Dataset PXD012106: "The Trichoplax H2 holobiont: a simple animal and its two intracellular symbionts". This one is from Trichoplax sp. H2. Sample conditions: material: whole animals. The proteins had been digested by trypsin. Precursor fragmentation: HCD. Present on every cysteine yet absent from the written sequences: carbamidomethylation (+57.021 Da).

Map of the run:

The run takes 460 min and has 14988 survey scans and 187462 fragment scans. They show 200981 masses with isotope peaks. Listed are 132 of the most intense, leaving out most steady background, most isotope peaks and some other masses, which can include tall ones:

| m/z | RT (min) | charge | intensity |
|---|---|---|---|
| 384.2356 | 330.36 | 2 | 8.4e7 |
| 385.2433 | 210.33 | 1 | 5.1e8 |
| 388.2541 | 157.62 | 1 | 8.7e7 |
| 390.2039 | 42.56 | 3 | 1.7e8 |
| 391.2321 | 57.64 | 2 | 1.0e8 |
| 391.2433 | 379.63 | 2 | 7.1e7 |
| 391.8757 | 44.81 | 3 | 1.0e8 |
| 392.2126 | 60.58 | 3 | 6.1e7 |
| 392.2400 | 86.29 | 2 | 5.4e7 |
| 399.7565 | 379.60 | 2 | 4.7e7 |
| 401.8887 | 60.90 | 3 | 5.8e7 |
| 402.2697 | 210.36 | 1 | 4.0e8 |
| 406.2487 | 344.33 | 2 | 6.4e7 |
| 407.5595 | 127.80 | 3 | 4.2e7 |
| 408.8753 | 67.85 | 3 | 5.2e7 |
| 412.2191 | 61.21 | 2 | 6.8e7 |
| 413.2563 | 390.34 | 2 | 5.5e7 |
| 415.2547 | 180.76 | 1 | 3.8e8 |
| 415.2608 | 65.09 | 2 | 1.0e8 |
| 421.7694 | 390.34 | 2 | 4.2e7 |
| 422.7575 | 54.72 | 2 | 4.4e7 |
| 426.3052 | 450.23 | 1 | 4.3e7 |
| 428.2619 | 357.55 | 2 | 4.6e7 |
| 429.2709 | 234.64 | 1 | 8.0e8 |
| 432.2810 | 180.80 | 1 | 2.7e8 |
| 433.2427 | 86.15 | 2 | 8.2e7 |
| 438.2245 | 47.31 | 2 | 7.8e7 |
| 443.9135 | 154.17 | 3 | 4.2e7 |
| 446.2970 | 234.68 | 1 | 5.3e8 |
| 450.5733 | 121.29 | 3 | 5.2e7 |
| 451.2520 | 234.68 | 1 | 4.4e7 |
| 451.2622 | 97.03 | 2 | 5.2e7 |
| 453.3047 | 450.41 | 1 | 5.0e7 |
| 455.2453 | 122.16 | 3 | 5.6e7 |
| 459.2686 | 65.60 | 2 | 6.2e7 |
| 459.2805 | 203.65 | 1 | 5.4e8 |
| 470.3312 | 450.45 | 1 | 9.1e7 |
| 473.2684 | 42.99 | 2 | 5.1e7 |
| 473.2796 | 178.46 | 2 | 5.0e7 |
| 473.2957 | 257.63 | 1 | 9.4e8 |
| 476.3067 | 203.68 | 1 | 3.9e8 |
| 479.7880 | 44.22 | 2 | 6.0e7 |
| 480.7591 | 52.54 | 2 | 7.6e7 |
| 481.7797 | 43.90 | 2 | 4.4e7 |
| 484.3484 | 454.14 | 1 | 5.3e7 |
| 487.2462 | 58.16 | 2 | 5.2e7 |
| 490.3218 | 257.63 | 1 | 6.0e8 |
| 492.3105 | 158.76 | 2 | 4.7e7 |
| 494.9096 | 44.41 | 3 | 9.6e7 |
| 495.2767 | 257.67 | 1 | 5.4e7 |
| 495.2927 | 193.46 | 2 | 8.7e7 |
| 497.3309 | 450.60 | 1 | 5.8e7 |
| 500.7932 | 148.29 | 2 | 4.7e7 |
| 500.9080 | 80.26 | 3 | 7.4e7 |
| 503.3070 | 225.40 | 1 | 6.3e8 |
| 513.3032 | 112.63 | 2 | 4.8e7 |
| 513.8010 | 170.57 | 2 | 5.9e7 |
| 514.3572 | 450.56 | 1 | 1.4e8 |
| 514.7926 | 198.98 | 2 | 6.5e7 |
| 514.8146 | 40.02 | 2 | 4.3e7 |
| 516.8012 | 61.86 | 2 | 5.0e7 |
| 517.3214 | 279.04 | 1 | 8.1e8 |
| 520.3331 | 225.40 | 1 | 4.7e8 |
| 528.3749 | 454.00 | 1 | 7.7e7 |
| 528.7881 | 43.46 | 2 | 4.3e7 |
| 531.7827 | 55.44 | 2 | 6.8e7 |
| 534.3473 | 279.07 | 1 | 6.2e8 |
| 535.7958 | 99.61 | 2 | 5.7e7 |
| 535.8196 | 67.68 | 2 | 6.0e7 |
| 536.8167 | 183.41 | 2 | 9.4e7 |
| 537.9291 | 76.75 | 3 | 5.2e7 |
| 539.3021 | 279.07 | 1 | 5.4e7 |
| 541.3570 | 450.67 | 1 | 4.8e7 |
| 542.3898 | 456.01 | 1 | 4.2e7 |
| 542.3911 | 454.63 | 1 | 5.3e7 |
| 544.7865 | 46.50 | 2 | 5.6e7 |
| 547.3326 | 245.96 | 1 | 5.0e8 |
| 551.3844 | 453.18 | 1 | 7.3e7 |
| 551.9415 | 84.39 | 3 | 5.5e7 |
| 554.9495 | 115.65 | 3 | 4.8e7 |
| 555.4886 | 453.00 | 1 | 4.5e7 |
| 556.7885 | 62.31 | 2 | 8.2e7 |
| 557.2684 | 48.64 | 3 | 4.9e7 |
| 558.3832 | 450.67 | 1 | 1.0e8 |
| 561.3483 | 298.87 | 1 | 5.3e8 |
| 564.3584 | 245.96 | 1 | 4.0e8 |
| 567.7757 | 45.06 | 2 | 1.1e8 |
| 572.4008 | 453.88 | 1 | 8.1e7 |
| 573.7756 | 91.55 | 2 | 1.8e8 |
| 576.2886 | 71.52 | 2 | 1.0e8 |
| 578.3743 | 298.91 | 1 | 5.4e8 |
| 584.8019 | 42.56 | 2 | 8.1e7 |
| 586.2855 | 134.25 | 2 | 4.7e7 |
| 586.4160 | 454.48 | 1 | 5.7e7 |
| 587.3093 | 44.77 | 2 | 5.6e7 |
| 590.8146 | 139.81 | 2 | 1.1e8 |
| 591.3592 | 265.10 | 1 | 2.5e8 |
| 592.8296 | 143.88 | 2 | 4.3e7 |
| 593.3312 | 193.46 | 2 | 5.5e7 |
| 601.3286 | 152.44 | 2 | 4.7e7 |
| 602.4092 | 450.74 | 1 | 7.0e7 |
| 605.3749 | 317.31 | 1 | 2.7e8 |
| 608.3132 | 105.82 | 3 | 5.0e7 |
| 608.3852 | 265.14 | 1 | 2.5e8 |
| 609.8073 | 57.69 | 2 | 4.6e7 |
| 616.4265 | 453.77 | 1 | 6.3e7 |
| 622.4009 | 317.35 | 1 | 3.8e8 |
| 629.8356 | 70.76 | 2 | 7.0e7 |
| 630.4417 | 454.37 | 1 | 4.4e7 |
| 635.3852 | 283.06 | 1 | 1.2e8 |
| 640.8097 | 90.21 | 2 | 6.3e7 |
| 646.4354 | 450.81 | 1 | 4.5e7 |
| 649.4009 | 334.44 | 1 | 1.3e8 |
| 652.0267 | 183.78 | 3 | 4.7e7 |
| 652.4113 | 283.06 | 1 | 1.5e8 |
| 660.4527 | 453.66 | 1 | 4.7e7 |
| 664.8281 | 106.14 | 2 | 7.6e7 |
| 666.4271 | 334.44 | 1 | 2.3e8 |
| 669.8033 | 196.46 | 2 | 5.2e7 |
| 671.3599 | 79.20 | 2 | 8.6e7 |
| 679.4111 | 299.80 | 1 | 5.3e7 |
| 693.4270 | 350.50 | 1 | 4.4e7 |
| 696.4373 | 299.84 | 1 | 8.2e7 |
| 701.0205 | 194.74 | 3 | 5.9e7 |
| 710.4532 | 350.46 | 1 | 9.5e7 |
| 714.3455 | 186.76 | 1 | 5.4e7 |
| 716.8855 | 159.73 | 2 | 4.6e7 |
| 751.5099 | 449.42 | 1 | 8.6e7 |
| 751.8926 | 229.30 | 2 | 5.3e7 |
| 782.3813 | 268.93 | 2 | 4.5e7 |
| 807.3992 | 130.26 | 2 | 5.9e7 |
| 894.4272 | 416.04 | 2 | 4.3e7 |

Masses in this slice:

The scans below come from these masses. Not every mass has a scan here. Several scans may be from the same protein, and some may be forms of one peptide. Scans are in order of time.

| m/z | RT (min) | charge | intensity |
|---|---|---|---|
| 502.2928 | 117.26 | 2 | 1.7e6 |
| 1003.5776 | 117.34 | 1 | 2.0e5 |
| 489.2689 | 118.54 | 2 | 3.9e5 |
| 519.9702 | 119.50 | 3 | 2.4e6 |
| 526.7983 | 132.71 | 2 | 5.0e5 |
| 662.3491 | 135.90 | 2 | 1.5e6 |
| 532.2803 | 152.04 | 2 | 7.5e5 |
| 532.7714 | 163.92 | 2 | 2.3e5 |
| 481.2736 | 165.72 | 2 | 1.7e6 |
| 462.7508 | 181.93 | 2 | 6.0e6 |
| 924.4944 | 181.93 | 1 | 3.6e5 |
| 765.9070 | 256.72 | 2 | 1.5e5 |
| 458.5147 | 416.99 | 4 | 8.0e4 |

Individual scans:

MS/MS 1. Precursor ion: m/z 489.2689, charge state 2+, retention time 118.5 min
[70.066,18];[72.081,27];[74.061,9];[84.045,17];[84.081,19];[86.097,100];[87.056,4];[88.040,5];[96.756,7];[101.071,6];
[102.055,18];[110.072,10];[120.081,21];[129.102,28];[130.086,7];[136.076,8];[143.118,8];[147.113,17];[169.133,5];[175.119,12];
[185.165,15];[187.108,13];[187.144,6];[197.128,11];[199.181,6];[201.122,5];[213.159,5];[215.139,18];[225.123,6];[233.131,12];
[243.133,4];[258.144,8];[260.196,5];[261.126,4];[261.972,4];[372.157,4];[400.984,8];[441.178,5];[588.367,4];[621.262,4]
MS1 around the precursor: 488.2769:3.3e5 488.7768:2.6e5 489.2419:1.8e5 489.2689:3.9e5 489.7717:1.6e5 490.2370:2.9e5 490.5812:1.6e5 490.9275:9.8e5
Annotation: y1 at 147.113, y5 at 588.367, b2 at 243.133, y1-H2O at 129.102, y1-NH3 at 130.086, y2-NH3 at 258.144, b2-H2O at 225.123, b3-H2O at 372.157, a1 at 102.055, a2 at 215.139, immonium E-H2O at 84.045, immonium K-NH3 at 84.081, immonium L/I at 86.097, immonium Q at 101.071
Suggested sequence: ELM[Oxidation]SLIQK
Confidence: 0.90
Lower-ranked matches: n/a
Source protein: 30S ribosomal protein S3, chloroplastic (TRIADDRAFT_38207, B3S7B3, Trichoplax adhaerens)

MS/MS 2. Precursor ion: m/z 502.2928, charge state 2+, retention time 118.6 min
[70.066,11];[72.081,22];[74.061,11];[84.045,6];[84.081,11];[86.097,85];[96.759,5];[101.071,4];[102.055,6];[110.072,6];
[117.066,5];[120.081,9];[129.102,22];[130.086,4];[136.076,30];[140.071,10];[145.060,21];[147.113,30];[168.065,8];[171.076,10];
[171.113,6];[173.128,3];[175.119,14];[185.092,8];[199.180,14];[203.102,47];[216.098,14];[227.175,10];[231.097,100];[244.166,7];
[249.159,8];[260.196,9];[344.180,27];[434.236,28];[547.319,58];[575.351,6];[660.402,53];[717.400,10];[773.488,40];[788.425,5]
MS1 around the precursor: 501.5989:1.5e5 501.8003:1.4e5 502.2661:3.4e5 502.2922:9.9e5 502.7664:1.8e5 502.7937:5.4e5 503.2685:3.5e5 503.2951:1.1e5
Annotation: y1 at 175.119, y4 at 434.236, y5 at 547.319, y6 at 660.402, y7 at 773.488, b2 at 231.097, b3 at 344.180, a1 at 74.061, a2 at 203.102, internal II-CO at 199.180, internal II at 227.175, immonium E-H2O at 84.045, immonium L/I at 86.097, immonium E at 102.055
Suggested sequence: TEIIISATR
Confidence: 0.99
Lower-ranked matches: n/a
Source protein: 30S ribosomal protein S3, chloroplastic (TRIADDRAFT_38207, B3S7B3, Trichoplax adhaerens)

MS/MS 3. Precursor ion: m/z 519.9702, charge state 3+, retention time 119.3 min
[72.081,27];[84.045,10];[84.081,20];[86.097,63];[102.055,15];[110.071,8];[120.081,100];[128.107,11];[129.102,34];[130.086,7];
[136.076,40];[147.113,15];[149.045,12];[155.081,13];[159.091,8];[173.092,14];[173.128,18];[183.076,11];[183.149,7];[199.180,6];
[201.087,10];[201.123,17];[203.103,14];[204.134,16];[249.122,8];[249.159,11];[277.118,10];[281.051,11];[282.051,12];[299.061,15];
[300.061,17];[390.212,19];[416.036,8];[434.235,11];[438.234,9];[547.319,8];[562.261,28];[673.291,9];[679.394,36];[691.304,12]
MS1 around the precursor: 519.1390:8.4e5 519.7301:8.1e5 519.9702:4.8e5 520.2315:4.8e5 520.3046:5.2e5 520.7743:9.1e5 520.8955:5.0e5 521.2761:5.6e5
Annotation: y4 at 434.235, y5 at 547.319, y12++ at 679.394, b2 at 201.123, a2 at 173.128, immonium V at 72.081, immonium E-H2O at 84.045, immonium L/I at 86.097, immonium E at 102.055
Suggested sequence: VTPTRTEIIISATR
Confidence: 0.60
Lower-ranked matches: n/a
Source protein: 30S ribosomal protein S3, chloroplastic (TRIADDRAFT_38207, B3S7B3, Trichoplax adhaerens), if the peptide is right

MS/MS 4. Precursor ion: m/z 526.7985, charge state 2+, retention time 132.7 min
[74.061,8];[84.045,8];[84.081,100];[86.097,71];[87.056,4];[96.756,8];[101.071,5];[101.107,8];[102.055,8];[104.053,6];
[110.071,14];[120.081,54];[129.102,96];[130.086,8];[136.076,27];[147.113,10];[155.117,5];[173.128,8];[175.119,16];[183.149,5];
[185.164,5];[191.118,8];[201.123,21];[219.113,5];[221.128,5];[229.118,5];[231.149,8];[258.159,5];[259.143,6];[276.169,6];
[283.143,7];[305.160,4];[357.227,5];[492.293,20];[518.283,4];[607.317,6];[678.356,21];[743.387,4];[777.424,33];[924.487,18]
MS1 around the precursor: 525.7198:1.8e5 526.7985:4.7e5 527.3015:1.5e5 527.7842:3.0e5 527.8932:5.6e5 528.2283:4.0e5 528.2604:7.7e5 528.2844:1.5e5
Annotation: y1 at 175.119, y4 at 492.293, y5 at 607.317, y6 at 678.356, y7 at 777.424, y8 at 924.487, b2 at 276.169, y2-NH3 at 305.160, b2-H2O at 258.159, b2-NH3 at 259.143, b3-H2O at 357.227, a1 at 101.107, precursor-NH3++ at 518.283, immonium K-NH3 at 84.081, immonium L/I at 86.097, immonium F at 120.081
Suggested sequence: KFVADGIFR
Confidence: 0.99
Lower-ranked matches: n/a
Source protein: 30S ribosomal protein S3, chloroplastic (TRIADDRAFT_38207, B3S7B3, Trichoplax adhaerens)

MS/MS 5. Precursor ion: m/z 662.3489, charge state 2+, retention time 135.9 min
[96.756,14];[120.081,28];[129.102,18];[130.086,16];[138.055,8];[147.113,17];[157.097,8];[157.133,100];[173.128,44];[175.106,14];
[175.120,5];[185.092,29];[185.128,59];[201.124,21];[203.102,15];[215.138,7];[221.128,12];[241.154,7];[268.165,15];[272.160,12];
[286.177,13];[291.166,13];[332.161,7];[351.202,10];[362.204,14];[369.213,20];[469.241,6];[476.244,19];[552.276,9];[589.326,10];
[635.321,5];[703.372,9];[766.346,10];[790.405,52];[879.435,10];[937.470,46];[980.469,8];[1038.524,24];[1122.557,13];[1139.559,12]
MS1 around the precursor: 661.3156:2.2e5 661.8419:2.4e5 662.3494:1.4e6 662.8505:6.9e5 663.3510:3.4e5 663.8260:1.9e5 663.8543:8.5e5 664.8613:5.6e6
Annotation: y1 at 147.113, y3 at 291.166, y4 at 362.204, y5 at 476.244, y6 at 589.326, y7 at 703.372, y8 at 790.405, y9 at 937.470, y9++ at 469.241, y10 at 1038.524, y11 at 1139.559, b2 at 185.128, b3 at 286.177, y1-H2O at 129.102, y1-NH3 at 130.086, b3-H2O at 268.165, b4-H2O at 369.213, a2 at 157.133, internal TT-CO at 175.106, internal TT-H2O at 185.092, internal TT at 203.102, internal LT at 215.138, immonium F at 120.081
Suggested sequence: ALTTFSNLNAGSK
Confidence: 0.99
Lower-ranked matches: n/a
Source protein: Bax inhibitor 1 (TRIADDRAFT_63745, B3RRU1, Trichoplax adhaerens)

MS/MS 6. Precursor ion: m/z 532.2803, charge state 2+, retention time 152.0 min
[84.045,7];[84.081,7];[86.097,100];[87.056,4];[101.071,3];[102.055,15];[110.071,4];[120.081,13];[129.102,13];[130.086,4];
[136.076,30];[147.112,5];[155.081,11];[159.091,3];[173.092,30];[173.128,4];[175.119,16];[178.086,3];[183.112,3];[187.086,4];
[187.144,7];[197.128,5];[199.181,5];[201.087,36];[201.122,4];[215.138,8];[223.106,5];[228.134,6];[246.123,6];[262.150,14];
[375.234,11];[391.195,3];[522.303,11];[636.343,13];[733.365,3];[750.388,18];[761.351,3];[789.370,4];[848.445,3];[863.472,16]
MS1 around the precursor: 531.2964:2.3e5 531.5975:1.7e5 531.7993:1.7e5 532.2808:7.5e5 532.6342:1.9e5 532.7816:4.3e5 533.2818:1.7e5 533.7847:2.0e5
Annotation: y1 at 175.119, y2 at 262.150, y3 at 375.234, y4 at 522.303, y5 at 636.343, y6 at 750.388, y7 at 863.472, b2 at 201.087, y6-NH3 at 733.365, a2 at 173.092, internal LS-CO at 173.128, internal LS-H2O at 183.112, internal LS at 201.122, internal LN at 228.134, immonium E-H2O at 84.045, immonium L/I at 86.097, immonium N at 87.056, immonium E at 102.055, immonium F at 120.081
Suggested sequence: AELNNFLSR
Confidence: 0.99
Lower-ranked matches: n/a
Source protein: 30S ribosomal protein S3, chloroplastic (TRIADDRAFT_38207, B3S7B3, Trichoplax adhaerens)

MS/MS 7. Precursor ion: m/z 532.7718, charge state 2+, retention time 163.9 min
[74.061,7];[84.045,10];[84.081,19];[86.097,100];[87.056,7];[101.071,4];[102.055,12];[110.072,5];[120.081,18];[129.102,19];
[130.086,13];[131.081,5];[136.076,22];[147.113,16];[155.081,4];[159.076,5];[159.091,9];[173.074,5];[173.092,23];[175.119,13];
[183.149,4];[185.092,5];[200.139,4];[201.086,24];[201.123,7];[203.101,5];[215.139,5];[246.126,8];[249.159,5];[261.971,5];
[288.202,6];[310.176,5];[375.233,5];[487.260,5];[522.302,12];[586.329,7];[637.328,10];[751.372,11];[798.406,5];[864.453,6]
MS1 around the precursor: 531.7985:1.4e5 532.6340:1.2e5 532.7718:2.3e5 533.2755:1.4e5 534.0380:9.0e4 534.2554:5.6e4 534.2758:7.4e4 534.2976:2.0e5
Against scan 6, the neutral mass is about 0.98 Da heavier. Shared peaks include scan 6's b2, y1, y3 and y4. Moved by the same mass: that scan's y5 to 637.328, y6 to 751.372, y7 to 864.453.
Annotation: y1 at 175.119, y3 at 375.233, y4 at 522.302, y5 at 637.328, y6 at 751.372, y7 at 864.453, b2 at 201.086, a2 at 173.092, internal LS at 201.123, immonium E-H2O at 84.045, immonium L/I at 86.097, immonium N at 87.056, immonium E at 102.055, immonium F at 120.081
Suggested sequence: AELNN[Deamidated]FLSR
Confidence: 0.98
Lower-ranked matches: n/a
Source protein: 30S ribosomal protein S3, chloroplastic (TRIADDRAFT_38207, B3S7B3, Trichoplax adhaerens)

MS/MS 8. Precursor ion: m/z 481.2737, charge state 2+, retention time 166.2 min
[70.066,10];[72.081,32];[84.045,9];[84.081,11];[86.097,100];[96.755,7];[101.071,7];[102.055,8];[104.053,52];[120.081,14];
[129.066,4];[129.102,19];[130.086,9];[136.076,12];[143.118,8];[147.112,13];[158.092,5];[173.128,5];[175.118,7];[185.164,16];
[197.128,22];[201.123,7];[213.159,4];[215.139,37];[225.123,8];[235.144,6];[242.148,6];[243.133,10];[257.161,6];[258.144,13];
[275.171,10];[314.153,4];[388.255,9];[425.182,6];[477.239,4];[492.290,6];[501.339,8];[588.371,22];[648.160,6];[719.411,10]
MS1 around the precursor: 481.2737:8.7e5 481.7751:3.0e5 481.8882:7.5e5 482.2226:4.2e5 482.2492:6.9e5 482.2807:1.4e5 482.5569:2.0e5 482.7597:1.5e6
Relative to scan 1, this peptide measures about 15.99 Da lighter. Recurring here: scan 1's b2, y1 and y5.
Annotation: y1 at 147.112, y2 at 275.171, y3 at 388.255, y4 at 501.339, y5 at 588.371, y6 at 719.411, b2 at 243.133, y1-H2O at 129.102, y1-NH3 at 130.086, y2-H2O at 257.161, y2-NH3 at 258.144, b2-H2O at 225.123, a1 at 102.055, a2 at 215.139, internal SL-CO at 173.128, internal SL at 201.123, internal IQ at 242.148, immonium E-H2O at 84.045, immonium K-NH3 at 84.081, immonium L/I at 86.097, immonium Q at 101.071, immonium M at 104.053
Suggested sequence: ELMSLIQK
Confidence: 0.99
Lower-ranked matches: n/a
Source protein: 30S ribosomal protein S3, chloroplastic (TRIADDRAFT_38207, B3S7B3, Trichoplax adhaerens)

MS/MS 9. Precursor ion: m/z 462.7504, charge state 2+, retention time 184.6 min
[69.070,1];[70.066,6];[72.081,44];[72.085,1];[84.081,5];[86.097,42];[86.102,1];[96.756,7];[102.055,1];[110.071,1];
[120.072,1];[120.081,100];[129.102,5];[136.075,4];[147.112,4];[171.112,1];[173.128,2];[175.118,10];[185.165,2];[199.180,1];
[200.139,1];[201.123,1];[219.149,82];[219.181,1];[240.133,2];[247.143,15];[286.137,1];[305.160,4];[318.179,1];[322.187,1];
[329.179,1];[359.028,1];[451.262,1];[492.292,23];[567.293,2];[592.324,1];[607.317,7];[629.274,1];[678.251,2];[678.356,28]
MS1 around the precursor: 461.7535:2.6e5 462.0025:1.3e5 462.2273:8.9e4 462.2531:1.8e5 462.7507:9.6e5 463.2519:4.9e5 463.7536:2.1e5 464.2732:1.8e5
Against scan 4, the neutral mass is about 128.10 Da lighter. Shared peaks include that scan's y1, y4, y5 and y6.
Annotation: y1 at 175.118, y2 at 322.187, y4 at 492.292, y5 at 607.317, y6 at 678.356, b2 at 247.143, b3 at 318.179, y2-NH3 at 305.160, a2 at 219.149, internal VA at 171.112, internal VAD at 286.137, immonium V at 72.081, immonium L/I at 86.097, immonium F at 120.081
Suggested sequence: FVADGIFR
Confidence: 0.99
Lower-ranked matches: n/a
Source protein: 30S ribosomal protein S3, chloroplastic (TRIADDRAFT_38207, B3S7B3, Trichoplax adhaerens)

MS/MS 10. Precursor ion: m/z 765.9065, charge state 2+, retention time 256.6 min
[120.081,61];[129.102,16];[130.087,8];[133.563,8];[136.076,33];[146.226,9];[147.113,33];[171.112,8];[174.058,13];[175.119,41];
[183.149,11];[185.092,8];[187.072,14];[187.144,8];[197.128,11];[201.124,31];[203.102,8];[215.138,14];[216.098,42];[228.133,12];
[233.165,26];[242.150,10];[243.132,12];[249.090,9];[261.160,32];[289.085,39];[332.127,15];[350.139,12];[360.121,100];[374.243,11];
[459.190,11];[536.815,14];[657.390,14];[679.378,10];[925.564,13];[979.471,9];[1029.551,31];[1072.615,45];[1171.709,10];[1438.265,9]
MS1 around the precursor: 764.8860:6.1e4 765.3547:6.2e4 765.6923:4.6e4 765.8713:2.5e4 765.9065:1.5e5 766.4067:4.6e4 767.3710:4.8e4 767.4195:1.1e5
Annotation: y1 at 147.113, y3 at 374.243, y8 at 925.564, y9 at 1072.615, y9++ at 536.815, y10 at 1171.709, y12++ at 679.378, b1 at 174.058, b2 at 289.085, b3 at 360.121, b4 at 459.190, y1-H2O at 129.102, y1-NH3 at 130.087, a3 at 332.127, internal AV at 171.112, internal DA at 187.072, internal IN at 228.133, immonium F at 120.081
Suggested sequence: [Acetyl]-MDAVFGQRPINLK
Confidence: 0.99
Lower-ranked matches: n/a
Source protein: Bax inhibitor 1 (TRIADDRAFT_63745, B3RRU1, Trichoplax adhaerens)

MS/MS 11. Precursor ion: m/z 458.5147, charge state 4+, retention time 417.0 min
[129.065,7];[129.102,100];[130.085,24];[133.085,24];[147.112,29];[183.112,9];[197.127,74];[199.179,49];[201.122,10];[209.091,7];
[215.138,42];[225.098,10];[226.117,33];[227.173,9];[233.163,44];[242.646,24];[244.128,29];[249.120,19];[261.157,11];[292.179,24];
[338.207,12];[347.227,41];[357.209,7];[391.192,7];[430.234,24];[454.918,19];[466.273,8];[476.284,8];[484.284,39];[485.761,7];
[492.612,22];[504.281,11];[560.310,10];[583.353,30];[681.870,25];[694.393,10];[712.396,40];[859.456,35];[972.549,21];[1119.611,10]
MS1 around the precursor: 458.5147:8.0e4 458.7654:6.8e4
Annotation: y1 at 147.112, y3 at 347.227, y4 at 484.284, y4++ at 242.646, y5 at 583.353, y5++ at 292.179, y6 at 712.396, y7 at 859.456, y7++ at 430.234, y8 at 972.549, y9 at 1119.611, y9++ at 560.310, y11++ at 681.870, y11+++ at 454.918, y12+++ at 492.612, y1-H2O at 129.102, y1-NH3 at 130.085, y4-H2O at 466.273, b3-H2O at 338.207, a2 at 215.138, internal SL-H2O at 183.112, internal LL-CO at 199.179, internal SL at 201.122, internal HS at 225.098, internal LL at 227.173, internal FL-CO at 233.163, internal DK at 244.128, internal FL at 261.157, internal LDK at 357.209, internal DKF at 391.192, internal LDKF at 504.281
Suggested sequence: ELLLDKFLFEVHSLK
Confidence: 0.99
Lower-ranked matches: n/a
Source protein: Protein kinase domain-containing protein (TRIADDRAFT_57937, B3S261, Trichoplax adhaerens)

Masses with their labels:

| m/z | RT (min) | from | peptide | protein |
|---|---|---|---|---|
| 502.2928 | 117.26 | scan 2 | TEIIISATR | 30S ribosomal protein S3, chloroplastic (B3S7B3) |
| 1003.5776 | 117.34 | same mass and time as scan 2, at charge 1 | TEIIISATR | 30S ribosomal protein S3, chloroplastic (B3S7B3) |
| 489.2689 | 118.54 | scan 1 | ELM[Oxidation]SLIQK | 30S ribosomal protein S3, chloroplastic (B3S7B3) |
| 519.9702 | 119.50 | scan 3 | VTPTRTEIIISATR (uncertain) | 30S ribosomal protein S3, chloroplastic (B3S7B3), if the peptide is right |
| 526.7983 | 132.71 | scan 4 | KFVADGIFR | 30S ribosomal protein S3, chloroplastic (B3S7B3) |
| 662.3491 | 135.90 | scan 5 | ALTTFSNLNAGSK | Bax inhibitor 1 (B3RRU1) |
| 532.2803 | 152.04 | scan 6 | AELNNFLSR | 30S ribosomal protein S3, chloroplastic (B3S7B3) |
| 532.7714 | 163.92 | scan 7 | AELNN[Deamidated]FLSR | 30S ribosomal protein S3, chloroplastic (B3S7B3) |
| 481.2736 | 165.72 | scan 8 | ELMSLIQK | 30S ribosomal protein S3, chloroplastic (B3S7B3) |
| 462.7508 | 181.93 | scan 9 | FVADGIFR | 30S ribosomal protein S3, chloroplastic (B3S7B3) |
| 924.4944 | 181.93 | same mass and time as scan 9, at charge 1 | FVADGIFR | 30S ribosomal protein S3, chloroplastic (B3S7B3) |
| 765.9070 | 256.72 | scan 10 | [Acetyl]-MDAVFGQRPINLK | Bax inhibitor 1 (B3RRU1) |
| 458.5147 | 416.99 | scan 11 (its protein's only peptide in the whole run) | ELLLDKFLFEVHSLK | Protein kinase domain-containing protein (B3S261) (rests on one peptide) |

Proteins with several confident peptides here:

- Scans 1, 2, 4, 6, 7, 8 and 9: 5 peptides of 30S ribosomal protein S3, chloroplastic (TRIADDRAFT_38207, B3S7B3, Trichoplax adhaerens). These scans cover residues 11-28, 47-55 and 69-76 of its 228 residues. Scan 3 may belong here too.
- Scans 5 and 10: 2 peptides of Bax inhibitor 1 (TRIADDRAFT_63745, B3RRU1, Trichoplax adhaerens). These scans cover residues 1-26 of its 240 residues.